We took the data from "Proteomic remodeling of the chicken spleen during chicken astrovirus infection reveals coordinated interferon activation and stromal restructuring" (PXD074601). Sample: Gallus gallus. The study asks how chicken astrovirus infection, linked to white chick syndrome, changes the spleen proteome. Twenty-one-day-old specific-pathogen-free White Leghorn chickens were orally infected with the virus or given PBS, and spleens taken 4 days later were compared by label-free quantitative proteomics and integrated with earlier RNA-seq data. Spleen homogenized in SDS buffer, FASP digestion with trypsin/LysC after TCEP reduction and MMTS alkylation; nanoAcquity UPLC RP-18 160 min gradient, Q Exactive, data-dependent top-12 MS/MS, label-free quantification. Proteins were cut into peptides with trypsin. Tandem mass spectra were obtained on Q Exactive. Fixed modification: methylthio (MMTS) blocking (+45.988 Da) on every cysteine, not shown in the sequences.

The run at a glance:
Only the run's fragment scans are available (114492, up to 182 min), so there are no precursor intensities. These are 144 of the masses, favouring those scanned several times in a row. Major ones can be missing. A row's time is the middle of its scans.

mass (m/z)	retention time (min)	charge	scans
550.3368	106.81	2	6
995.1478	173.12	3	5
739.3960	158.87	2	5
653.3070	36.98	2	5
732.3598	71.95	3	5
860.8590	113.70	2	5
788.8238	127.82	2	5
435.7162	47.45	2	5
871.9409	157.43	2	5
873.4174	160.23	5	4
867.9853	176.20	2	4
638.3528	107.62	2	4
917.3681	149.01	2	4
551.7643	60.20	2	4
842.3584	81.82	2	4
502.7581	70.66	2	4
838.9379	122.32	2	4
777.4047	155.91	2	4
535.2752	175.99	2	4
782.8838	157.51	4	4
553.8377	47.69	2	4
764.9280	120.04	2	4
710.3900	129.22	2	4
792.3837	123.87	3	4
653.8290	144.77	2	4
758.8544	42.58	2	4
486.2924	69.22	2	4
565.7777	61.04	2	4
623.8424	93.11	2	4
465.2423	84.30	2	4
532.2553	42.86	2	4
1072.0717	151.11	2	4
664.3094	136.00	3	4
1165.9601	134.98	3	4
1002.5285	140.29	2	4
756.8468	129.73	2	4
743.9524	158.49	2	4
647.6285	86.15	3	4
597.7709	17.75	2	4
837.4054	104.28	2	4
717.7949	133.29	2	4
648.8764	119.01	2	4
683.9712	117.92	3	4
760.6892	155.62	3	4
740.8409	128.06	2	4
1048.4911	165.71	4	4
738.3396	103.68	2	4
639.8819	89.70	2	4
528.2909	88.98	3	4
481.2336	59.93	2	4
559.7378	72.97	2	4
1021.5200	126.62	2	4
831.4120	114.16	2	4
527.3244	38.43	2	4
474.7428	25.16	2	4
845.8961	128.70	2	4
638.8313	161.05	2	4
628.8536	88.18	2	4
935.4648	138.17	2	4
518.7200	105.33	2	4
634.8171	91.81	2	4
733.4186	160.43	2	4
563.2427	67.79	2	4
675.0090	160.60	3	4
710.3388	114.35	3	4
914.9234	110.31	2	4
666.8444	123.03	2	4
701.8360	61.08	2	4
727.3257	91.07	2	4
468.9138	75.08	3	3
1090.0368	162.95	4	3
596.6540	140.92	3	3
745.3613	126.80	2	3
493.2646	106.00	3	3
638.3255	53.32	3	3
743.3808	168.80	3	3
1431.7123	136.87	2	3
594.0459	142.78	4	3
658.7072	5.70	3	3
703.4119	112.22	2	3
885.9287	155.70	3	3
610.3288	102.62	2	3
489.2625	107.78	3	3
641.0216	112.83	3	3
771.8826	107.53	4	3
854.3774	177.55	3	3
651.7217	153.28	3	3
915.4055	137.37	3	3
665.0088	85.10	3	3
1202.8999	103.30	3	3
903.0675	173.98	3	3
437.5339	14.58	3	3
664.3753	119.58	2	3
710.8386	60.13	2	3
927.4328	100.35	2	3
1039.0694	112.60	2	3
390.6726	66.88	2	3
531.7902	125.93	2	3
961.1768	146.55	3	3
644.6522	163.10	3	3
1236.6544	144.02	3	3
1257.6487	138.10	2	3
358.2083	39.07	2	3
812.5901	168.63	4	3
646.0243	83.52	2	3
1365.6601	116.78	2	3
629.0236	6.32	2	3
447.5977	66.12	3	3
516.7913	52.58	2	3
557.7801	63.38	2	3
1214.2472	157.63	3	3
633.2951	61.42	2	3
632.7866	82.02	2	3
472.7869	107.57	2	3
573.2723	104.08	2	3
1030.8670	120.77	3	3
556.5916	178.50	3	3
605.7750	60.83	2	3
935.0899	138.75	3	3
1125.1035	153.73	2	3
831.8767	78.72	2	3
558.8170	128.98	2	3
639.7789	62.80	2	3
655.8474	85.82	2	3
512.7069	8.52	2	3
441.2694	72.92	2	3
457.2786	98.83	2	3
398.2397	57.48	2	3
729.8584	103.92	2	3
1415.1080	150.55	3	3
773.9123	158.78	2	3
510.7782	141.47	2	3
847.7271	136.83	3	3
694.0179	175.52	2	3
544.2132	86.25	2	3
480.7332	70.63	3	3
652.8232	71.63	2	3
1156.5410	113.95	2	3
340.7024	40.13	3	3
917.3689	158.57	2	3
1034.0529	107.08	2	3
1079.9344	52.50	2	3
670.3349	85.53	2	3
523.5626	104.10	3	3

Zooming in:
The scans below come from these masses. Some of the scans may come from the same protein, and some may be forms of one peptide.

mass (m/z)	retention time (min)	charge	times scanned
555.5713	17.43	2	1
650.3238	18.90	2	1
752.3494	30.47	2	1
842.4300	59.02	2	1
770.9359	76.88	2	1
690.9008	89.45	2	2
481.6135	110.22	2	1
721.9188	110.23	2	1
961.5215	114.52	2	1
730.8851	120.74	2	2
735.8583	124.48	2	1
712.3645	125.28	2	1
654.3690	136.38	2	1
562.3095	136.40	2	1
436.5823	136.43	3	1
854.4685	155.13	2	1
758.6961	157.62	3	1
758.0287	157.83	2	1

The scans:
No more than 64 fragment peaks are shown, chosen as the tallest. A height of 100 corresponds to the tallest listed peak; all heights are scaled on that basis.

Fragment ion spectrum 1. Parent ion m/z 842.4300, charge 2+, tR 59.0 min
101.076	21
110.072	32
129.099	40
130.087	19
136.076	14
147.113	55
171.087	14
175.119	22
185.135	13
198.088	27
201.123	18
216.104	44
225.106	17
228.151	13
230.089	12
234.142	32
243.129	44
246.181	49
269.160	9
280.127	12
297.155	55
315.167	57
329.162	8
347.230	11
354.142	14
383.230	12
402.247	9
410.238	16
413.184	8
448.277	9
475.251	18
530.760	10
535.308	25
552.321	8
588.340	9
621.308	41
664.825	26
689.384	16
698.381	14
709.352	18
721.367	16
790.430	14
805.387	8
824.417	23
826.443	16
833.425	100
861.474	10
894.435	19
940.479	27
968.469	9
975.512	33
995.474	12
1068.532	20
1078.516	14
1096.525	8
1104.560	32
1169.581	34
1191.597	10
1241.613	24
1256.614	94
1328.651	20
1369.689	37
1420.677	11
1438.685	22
Peak labels:
y1 +K	147.113
y2 +V	246.181
y4 +ND	475.251
y5 +L	588.340
y6 +T	689.384
y7 +T	790.430
y8 +A	861.474
y9 +N	975.512
y10 +E	1104.560
y11 +H	1241.613
y11 2+	621.308
y12 +S	1328.651
y12 2+	664.825
y13 2+ +L	721.367
b6	709.352
b8 +NA	894.435
b9 +T	995.474
b10 +T	1096.525
b13 +LND	1438.685
y1-NH3	130.087
b7-H2O	805.387
b10-H2O	1078.516
b11-H2O	1191.597
b13-H2O	1420.677
a10	1068.532
precursor-H2O 2+	833.425
internal-LS	201.123
internal-SHE	354.142
immonium H	110.072
Putative peptide: ELLSHENATTLNDVK
Conf.: 99%
Source protein: Calcium uniporter protein (MCU, A0A8V0ZQG9)

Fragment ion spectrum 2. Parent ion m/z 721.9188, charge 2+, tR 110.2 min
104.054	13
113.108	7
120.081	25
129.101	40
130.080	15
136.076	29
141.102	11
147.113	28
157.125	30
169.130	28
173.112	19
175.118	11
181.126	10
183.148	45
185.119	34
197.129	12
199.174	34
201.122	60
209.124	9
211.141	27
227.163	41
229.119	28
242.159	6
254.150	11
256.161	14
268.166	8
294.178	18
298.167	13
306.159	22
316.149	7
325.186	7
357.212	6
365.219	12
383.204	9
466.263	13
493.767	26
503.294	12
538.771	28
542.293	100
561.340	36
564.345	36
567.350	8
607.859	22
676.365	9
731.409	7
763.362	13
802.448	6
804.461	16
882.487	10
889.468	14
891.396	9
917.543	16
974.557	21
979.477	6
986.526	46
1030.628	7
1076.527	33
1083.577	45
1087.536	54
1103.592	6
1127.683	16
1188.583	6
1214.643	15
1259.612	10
Peak labels:
y1 +K	147.113
y2 +F	294.178
y3 +A	365.219
y5 +PV	561.340
y6 +D	676.365
y7 +K	804.461
y8 +L	917.543
y9 +L	1030.628
y10 +P	1127.683
y10 2+	564.345
y11 2+ +S	607.859
b2 +DI	229.119
b3 +S	316.149
b8	882.487
y1-H2O	129.101
a2	201.122
internal-PVA	268.166
internal-LKD	357.212
internal-PLLKD	567.350
immonium F	120.081
Putative peptide: DISPLLKDPVAFK
Conf.: 99%
Source protein: Adenine phosphoribosyltransferase (APRT, A0A8V0XWG1)
Likely interfering peptide: IIMPPSALDQLSR/2 at m/z 720.90, with y1 175.118, y4 503.294, y6 731.409, y8 889.468, y9 986.526, y10 1083.577

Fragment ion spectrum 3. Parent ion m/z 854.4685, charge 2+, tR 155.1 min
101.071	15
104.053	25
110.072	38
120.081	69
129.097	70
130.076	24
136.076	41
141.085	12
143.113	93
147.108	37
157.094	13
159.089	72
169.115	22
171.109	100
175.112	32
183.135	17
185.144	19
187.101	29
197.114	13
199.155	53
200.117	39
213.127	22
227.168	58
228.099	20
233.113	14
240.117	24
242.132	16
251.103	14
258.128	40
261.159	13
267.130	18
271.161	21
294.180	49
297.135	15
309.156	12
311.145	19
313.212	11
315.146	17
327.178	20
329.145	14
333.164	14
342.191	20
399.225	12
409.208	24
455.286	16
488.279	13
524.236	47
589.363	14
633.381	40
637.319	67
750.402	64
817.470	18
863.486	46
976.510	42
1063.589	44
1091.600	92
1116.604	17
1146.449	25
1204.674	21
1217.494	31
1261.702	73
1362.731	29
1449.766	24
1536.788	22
Peak labels:
y2 +FK	294.180
y3 +D	409.208
y4 +D	524.236
y5 +L	637.319
y6 +L	750.402
y7 +L	863.486
y9 +DL	1091.600
y10 +I	1204.674
y11 +G	1261.702
y12 +T	1362.731
y13 +S	1449.766
y14 +S	1536.788
b2 +VA	171.109
internal-GIDL	399.225
internal-IDLL	455.286
immonium F	120.081
Putative peptide: VASSTGIDLLLLDDFK with an M+1 precursor
Conf.: 99%
Source protein: Calcium uniporter protein (MCU, A0A8V0ZQG9)

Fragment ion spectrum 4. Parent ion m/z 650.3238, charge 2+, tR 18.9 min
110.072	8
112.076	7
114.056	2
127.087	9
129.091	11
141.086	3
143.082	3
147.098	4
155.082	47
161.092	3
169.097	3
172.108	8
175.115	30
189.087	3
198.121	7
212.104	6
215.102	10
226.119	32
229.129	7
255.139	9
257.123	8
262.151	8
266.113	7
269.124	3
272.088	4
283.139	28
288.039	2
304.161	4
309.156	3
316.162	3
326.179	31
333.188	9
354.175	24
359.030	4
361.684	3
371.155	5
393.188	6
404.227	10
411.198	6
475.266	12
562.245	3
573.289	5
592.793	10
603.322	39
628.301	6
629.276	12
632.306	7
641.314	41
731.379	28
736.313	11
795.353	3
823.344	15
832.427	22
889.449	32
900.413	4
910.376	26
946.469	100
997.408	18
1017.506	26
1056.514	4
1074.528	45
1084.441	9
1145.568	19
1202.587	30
Peak labels:
y2 +SR	262.151
y3 +A	333.188
y4 +A	404.227
y5 +A	475.266
y7 +GA	603.322
y8 +Q	731.379
y9 +T	832.427
y10 +G	889.449
y11 +G	946.469
y12 +A	1017.506
y13 +G	1074.528
y14 +A	1145.568
y14 2+	573.289
y15 +G	1202.587
b2 +PG	155.082
b3 +A	226.119
b4 +G	283.139
b5 +A	354.175
b6 +G	411.198
y3-NH3	316.162
y13-H2O	1056.514
y15-H2O 2+	592.793
b6-H2O	393.188
a2	127.087
precursor-H2O 2+	641.314
internal-AA	143.082
internal-QGA	257.123
Putative peptide: PGAGAGGTQGAAAASR
Conf.: 90%

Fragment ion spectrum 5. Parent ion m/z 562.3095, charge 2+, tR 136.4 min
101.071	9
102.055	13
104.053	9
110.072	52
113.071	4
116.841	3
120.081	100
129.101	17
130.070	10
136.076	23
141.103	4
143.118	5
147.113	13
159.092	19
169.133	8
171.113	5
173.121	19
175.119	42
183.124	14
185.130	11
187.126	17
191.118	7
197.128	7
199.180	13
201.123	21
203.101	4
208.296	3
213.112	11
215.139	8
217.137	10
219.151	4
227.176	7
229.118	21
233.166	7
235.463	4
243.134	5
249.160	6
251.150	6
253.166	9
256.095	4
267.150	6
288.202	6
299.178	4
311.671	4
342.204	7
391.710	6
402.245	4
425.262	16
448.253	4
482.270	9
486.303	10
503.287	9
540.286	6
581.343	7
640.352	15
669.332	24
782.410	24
Peak labels:
y1 +R	175.119
y2 +L	288.202
y3 +H	425.262
y4 +D	540.286
y5 +E	669.332
y6 +L	782.410
y6 2+	391.710
y7 2+ +L	448.253
b2 +ID	229.118
b3 +L	342.204
a2	201.123
immonium E	102.055
immonium H	110.072
Putative peptide: IDLLEDHLR
Conf.: 99%
Source protein: Adenine phosphoribosyltransferase (APRT, A0A8V0XWG1)

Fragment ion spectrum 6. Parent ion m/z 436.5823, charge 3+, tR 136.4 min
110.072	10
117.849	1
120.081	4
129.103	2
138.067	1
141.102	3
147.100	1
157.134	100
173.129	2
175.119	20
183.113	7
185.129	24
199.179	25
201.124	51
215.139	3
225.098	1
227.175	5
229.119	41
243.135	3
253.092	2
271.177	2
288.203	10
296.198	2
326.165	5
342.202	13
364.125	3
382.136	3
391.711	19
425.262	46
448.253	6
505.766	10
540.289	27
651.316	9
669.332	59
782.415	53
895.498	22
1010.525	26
Against scan 5, this peptide measures about 184.12 Da heavier. Shared peaks include scan 5's y1, y2, y3, y4, y5, y6, y6 2+ and y7 2+.
Peak labels:
y1 +R	175.119
y2 +L	288.203
y3 +H	425.262
y4 +D	540.289
y5 +E	669.332
y6 +L	782.415
y6 2+	391.711
y7 +L	895.498
y7 2+	448.253
y8 +D	1010.525
y8 2+	505.766
b2 +AL	185.129
y2-NH3	271.177
y5-H2O	651.316
y5-H2O 2+	326.165
a2	157.134
internal-LI-CO	199.179
internal-ID-CO	201.124
internal-LE-CO	215.139
internal-DH-CO	225.098
internal-LI	227.175
internal-ID	229.119
internal-LE	243.135
internal-DH	253.092
internal-LID	342.202
internal-EDH-H2O	364.125
internal-EDH	382.136
immonium H	110.072
Putative peptide: ALIDLLEDHLR
Conf.: 99%
Source protein: Adenine phosphoribosyltransferase (APRT, A0A8V0XWG1)

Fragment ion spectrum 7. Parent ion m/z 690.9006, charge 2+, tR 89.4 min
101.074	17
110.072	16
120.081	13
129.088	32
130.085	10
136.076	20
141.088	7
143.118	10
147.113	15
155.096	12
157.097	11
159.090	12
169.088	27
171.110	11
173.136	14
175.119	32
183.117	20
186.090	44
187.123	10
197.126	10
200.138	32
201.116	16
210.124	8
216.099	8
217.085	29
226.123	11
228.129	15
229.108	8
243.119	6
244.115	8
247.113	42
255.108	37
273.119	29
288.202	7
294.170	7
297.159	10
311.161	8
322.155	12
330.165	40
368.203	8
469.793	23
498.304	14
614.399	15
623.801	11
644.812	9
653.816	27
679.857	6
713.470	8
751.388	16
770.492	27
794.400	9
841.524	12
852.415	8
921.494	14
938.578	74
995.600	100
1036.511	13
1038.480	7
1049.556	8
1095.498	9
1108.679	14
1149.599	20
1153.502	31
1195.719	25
Peak labels:
y1 +R	175.119
y2 +L	288.202
y5 +QVV	614.399
y6 +V	713.470
y7 +G	770.492
y8 +A	841.524
y9 +P	938.578
y9 2+	469.793
y10 +G	995.600
y10 2+	498.304
y11 +L	1108.679
y12 +S	1195.719
b2 +GQ	186.090
b3 +S	273.119
b3-H2O	255.108
Putative peptide: GQSLGPAGVQVVLR
Conf.: 99%
Source protein: Prealbumin-like fold domain-containing protein (PM5, A0A8V0ZFY8)

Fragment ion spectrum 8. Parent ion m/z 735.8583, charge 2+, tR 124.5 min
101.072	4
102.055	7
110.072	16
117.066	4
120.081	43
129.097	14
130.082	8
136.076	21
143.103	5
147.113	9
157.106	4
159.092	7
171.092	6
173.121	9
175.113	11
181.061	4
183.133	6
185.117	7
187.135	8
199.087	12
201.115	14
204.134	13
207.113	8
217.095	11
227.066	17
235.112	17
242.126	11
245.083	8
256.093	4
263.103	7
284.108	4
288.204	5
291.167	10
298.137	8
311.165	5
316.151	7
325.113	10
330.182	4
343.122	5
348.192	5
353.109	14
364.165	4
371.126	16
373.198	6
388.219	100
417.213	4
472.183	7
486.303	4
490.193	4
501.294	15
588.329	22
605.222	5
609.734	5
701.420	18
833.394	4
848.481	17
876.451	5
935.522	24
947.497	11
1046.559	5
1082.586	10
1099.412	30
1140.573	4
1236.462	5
Peak labels:
y1 +K	147.113
y2 +G	204.134
y3 +S	291.167
y4 +P	388.219
y6 +SL	588.329
y7 +L	701.420
y8 +F	848.481
y9 +S	935.522
y10 +F	1082.586
b2-H2O	227.066
b6-H2O	605.222
a1	102.055
internal-SFL-H2O	330.182
internal-SFL	348.192
immonium F	120.081
Putative peptide: EDGSFSFLSLPSGK
Conf.: 99%
Source protein: Prealbumin-like fold domain-containing protein (PM5, A0A8V0ZFY8)

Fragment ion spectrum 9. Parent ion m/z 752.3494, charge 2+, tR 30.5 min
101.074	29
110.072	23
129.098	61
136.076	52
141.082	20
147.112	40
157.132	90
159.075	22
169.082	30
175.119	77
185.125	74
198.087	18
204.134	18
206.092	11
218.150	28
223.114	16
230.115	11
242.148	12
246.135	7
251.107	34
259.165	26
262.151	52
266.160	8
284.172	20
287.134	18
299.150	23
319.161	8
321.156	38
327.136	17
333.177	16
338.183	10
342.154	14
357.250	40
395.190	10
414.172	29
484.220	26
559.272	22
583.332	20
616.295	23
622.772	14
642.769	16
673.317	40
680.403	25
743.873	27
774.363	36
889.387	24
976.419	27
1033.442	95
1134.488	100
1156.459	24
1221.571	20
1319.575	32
Peak labels:
y1 +K	147.112
y2 +A	218.150
y3 +D	333.177
y5 +PE	559.272
y6 +G	616.295
y7 +G	673.317
y8 +T	774.363
y9 +D	889.387
y10 +S	976.419
y11 +G	1033.442
y12 +T	1134.488
y14 +GQ	1319.575
b2 +AL	185.125
b3 +G	242.148
y13-H2O 2+	622.772
a2	157.132
internal-TG	159.075
internal-QT	230.115
internal-GQT	287.134
Putative peptide: ALGQTGSDTGGPEDAK
Conf.: 99%
Source protein: Prealbumin-like fold domain-containing protein (PM5, A0A8V0ZFY8)

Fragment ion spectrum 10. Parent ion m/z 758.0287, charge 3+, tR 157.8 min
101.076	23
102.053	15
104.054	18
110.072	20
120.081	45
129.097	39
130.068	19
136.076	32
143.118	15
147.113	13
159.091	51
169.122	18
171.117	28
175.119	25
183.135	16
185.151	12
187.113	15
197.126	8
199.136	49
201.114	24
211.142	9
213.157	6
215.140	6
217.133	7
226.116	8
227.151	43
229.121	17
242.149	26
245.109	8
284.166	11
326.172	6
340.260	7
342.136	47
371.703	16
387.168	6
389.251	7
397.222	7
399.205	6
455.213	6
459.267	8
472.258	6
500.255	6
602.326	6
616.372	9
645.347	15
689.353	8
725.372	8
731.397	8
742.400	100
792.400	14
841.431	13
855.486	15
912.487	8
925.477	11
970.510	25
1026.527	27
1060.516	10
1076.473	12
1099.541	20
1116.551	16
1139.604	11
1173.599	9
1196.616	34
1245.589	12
Peak labels:
y1 +R	175.119
y4 +ANV	459.267
y5 +W	645.347
y6 +P	742.400
y6 2+	371.703
y7 +I	855.486
y8 +D	970.510
y10 +PE	1196.616
y13 2+ +IWW	841.431
b8	1076.473
y6-NH3	725.372
a1	102.053
internal-DIP	326.172
internal-PIW	397.222
internal-PEDI	455.213
immonium W	159.091
Putative peptide: ESCKPIWWPEDIPWANVR
Conf.: 99%
Source protein: Nuclear respiratory factor 1 (NRF1, A0A8V0XUY2)

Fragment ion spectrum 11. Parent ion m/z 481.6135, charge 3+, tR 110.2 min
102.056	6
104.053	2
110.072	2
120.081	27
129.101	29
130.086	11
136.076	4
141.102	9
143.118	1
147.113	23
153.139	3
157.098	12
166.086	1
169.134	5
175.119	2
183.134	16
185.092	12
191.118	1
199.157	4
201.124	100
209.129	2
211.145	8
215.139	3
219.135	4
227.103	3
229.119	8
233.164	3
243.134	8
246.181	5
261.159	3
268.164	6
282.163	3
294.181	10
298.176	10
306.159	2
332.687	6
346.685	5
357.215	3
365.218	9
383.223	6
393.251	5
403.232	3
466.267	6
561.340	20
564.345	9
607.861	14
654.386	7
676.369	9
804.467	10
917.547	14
The same neutral mass as scan 2, at another charge and at about the same time. Shared peaks include scan 2's y2, y3, y5, y6, y7, y8, y10 2+ and y11 2+.
Peak labels:
y1 +K	147.113
y2 +F	294.181
y3 +A	365.218
y5 +PV	561.340
y6 +D	676.369
y7 +K	804.467
y8 +L	917.547
y10 2+ +PL	564.345
y11 2+ +S	607.861
b2 +DI	229.119
y1-H2O	129.101
y1-NH3	130.086
a2	201.124
internal-SP-CO	157.098
internal-SP	185.092
internal-PL	211.145
internal-PVA	268.164
internal-ISP	298.176
internal-LKD	357.215
immonium F	120.081
Putative peptide: DISPLLKDPVAFK
Conf.: 99%
Source protein: Adenine phosphoribosyltransferase (APRT, A0A8V0XWG1)

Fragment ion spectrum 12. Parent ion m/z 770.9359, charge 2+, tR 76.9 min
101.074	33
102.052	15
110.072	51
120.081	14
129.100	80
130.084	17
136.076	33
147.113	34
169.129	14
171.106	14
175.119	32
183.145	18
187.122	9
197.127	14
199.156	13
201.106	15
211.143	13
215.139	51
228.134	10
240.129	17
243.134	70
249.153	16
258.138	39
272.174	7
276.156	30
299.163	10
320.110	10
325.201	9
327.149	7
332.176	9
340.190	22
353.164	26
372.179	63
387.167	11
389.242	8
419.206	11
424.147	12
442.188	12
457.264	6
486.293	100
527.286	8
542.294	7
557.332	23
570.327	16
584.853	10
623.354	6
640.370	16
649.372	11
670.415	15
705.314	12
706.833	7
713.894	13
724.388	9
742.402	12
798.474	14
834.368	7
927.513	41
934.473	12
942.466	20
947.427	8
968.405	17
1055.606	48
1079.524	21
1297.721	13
Peak labels:
y1 +K	147.113
y2 +E	276.156
y3 +L	389.242
y4 +P	486.293
y5 +A	557.332
y6 +L	670.415
y7 +Q	798.474
y8 +E	927.513
y9 +K	1055.606
y10 2+ +L	584.853
y11 +E	1297.721
y11 2+	649.372
y12 2+ +E	713.894
b2 +LE	243.134
b3 +E	372.179
b6 +LKE	742.402
y1-NH3	130.084
y11-H2O 2+	640.370
b6-H2O	724.388
a2	215.139
internal-PL	211.143
internal-PLE	340.190
Putative peptide: LEELKEQLAPLEK with an M+1 precursor
Conf.: 99%
Source protein: Calcium uniporter protein (MCU, A0A8V0ZQG9)

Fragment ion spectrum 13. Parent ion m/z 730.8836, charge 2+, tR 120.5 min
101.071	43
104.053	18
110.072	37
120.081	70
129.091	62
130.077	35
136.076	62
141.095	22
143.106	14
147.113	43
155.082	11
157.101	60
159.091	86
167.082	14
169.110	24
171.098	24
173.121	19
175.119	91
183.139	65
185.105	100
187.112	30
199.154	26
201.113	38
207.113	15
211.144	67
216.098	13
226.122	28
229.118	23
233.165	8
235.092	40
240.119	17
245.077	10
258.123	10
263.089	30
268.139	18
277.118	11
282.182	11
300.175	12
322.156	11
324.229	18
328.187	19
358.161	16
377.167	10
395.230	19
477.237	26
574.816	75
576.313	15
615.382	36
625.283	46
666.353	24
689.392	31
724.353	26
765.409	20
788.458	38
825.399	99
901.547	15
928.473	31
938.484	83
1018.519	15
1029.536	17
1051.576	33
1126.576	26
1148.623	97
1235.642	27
Peak labels:
y1 +K	147.113
y3 +DD	377.167
y5 +FT	625.283
y6 +V	724.353
y7 +T	825.399
y8 +I	938.484
y9 +L	1051.576
y10 +P	1148.623
y10 2+	574.816
a2	101.071
internal-PLI	324.229
internal-PSPL	395.230
immonium F	120.081
Putative peptide: GAPSPLITVFTDDK
Conf.: 99%
Source protein: Prealbumin-like fold domain-containing protein (PM5, A0A8V0ZFY8)

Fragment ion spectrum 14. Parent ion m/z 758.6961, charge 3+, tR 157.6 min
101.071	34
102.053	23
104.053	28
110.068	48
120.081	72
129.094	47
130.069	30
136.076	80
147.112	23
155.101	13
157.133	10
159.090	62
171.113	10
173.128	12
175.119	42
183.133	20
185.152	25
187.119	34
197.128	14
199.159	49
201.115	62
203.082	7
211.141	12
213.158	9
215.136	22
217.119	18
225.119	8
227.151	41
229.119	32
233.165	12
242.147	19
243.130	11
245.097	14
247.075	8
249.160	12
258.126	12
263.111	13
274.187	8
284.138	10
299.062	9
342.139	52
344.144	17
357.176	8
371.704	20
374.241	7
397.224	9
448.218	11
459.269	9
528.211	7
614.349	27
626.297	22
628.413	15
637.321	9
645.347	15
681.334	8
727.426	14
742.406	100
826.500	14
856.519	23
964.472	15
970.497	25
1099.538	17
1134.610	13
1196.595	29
Peak labels:
y1 +R	175.119
y2 +V	274.187
y4 +AN	459.269
y5 +W	645.347
y6 +P	742.406
y6 2+	371.704
y8 +DI	970.497
y9 +E	1099.538
y10 +P	1196.595
b6-NH3 2+	344.144
a1	102.053
internal-PIW	397.224
internal-WPED	528.211
immonium W	159.090
Putative peptide: ESCKPIWWPEDIPWANVR with an M+2 precursor
Conf.: 90%
Source protein: Nuclear respiratory factor 1 (NRF1, A0A8V0XUY2)

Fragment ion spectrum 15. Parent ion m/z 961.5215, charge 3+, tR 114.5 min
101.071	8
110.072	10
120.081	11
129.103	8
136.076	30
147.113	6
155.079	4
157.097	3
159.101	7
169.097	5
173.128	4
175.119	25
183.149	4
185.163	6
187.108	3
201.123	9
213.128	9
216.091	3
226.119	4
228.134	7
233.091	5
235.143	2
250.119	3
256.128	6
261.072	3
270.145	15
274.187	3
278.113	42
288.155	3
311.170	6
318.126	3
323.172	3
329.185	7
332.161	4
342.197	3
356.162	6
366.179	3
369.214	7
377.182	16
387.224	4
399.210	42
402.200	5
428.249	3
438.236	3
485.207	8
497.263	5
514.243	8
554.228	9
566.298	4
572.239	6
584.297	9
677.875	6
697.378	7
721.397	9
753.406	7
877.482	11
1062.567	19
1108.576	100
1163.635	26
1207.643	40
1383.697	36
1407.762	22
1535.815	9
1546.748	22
Peak labels: none
Putative peptide: unassigned

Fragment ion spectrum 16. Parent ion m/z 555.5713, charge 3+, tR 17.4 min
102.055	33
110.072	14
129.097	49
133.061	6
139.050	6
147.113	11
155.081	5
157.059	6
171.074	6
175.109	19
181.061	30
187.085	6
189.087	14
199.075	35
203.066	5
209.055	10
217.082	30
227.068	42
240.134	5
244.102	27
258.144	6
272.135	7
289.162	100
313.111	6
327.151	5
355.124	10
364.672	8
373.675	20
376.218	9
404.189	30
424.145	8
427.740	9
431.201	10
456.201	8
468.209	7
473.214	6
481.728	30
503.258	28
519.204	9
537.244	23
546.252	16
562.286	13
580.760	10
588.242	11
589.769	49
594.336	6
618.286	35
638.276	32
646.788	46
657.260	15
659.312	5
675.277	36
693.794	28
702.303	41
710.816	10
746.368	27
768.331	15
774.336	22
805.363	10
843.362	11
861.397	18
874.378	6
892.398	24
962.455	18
Peak labels:
y2 +NR	289.162
y3 +D	404.189
y4 +V	503.258
y5 +D	618.286
y7 +DK	861.397
y7 2+	431.201
y8 +T	962.455
y8 2+	481.728
y9 2+ +E	546.252
y10 2+ +S	589.769
y11 2+ +N	646.788
y12 2+ +Q	710.816
y13 2+ +D	768.331
y2-NH3	272.135
y8-NH3 2+	473.214
y9-H2O 2+	537.244
y10-H2O 2+	580.760
y11-NH3 2+	638.276
y12-NH3 2+	702.303
b2-H2O	227.068
b3-H2O	355.124
a1	102.055
a2	217.082
Putative peptide: EDQNSETDKDVDNR
Conf.: 99%
Source protein: Splicing regulatory glutamine/lysine-rich protein 1 (SREK1, A0A8V0Y813)
Likely interfering peptide: DSGRGDSVSENGETQK/3 at m/z 555.92, with y1 147.113, b2 203.066, y3 376.218, y5 562.286, b8 774.336, y7 805.363, y8 892.398

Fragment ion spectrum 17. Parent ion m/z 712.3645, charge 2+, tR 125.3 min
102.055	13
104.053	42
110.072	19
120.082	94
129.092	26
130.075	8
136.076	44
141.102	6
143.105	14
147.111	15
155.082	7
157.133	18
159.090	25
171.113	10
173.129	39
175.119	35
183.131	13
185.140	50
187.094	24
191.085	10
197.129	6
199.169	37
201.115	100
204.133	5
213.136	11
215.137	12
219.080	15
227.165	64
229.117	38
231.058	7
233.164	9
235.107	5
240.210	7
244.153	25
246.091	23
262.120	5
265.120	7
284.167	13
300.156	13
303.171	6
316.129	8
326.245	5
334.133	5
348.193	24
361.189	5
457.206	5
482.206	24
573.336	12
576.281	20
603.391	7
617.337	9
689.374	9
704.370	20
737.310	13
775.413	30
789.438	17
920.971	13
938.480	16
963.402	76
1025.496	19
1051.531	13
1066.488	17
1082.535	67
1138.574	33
Peak labels:
y1 +R	175.119
y5	573.336
y6 +M	704.370
y7 +A	775.413
y8 +Y	938.480
y9 +S	1025.496
y10 +G	1082.535
b2 +DL	229.117
internal-GEL	300.156
immonium E	102.055
immonium M	104.053
immonium Y	136.076
Putative peptide: DLIGSYAMGELVR
Conf.: 99%
Source protein: Armadillo repeat deleted in velocardiofacial syndrome (ARVCF, A0A8V0ZTI6)

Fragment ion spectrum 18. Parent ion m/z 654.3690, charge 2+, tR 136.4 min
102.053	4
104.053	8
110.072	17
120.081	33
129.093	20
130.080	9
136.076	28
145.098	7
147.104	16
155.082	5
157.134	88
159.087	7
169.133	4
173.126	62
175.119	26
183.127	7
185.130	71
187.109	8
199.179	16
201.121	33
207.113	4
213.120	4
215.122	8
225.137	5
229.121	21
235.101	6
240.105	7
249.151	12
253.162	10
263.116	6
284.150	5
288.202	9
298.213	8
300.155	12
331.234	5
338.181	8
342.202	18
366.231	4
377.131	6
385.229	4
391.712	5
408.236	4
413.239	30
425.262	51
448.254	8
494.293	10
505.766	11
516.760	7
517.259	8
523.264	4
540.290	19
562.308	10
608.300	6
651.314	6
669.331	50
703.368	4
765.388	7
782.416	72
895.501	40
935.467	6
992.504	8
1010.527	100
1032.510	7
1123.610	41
Same neutral mass as scan 6, at another charge and at about the same time. Recurring here: scan 6's y4, y5, y6, y6 2+, y7, y7 2+, y8 and y8 2+.
Peak labels:
y1 +R	175.119
y2 +L	288.202
y3 +H	425.262
y4 +D	540.290
y5 +E	669.331
y6 +L	782.416
y6 2+	391.712
y7 +L	895.501
y7 2+	448.254
y8 +D	1010.527
y8 2+	505.766
y9 +I	1123.610
y9 2+	562.308
b2 +AL	185.130
b3 +I	298.213
b4 +D	413.239
y3-NH3	408.236
y4-NH3	523.264
y6-NH3	765.388
a2	157.134
internal-ID-CO	201.121
internal-ID	229.121
internal-LID	342.202
immonium H	110.072
Putative peptide: ALIDLLEDHLR
Conf.: 99%
Source protein: Adenine phosphoribosyltransferase (APRT, A0A8V0XWG1)

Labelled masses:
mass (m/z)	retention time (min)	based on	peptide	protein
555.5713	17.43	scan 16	EDQNSETDKDVDNR	SREK1
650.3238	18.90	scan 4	PGAGAGGTQGAAAASR	-
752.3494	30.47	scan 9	ALGQTGSDTGGPEDAK	PM5
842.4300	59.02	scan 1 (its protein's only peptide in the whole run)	ELLSHENATTLNDVK	MCU (rests on one peptide)
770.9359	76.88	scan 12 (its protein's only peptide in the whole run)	LEELKEQLAPLEK with an M+1 precursor	MCU (rests on one peptide)
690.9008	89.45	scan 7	GQSLGPAGVQVVLR	PM5
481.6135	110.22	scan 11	DISPLLKDPVAFK	APRT
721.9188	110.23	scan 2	DISPLLKDPVAFK	APRT
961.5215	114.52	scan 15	unlabelled	-
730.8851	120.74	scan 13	GAPSPLITVFTDDK	PM5
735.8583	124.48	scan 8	EDGSFSFLSLPSGK	PM5
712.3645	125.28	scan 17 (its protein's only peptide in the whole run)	DLIGSYAMGELVR	ARVCF (rests on one peptide)
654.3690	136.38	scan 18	ALIDLLEDHLR	APRT
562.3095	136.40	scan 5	IDLLEDHLR	APRT
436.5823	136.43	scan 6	ALIDLLEDHLR	APRT
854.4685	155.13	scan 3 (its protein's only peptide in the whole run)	VASSTGIDLLLLDDFK with an M+1 precursor	MCU (rests on one peptide)
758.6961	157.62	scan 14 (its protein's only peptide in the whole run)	ESCKPIWWPEDIPWANVR with an M+2 precursor	NRF1 (rests on one peptide)
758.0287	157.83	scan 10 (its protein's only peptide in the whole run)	ESCKPIWWPEDIPWANVR	NRF1 (rests on one peptide)

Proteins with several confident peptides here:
- Scans 1, 3 and 12: 3 peptides of Calcium uniporter protein (MCU, A0A8V0ZQG9). These scans cover residues 137-152, 168-182 and 209-221 of its 353 residues.
- Scans 2, 5, 6, 11 and 18: 3 peptides of Adenine phosphoribosyltransferase (APRT, A0A8V0XWG1). These scans cover residues 28-51 of its 190 residues.
- Scans 7, 8, 9 and 13: 4 peptides of Prealbumin-like fold domain-containing protein (PM5, A0A8V0ZFY8). These scans cover residues 127-140, 263-276, 808-821 and 1182-1197 of its 1208 residues.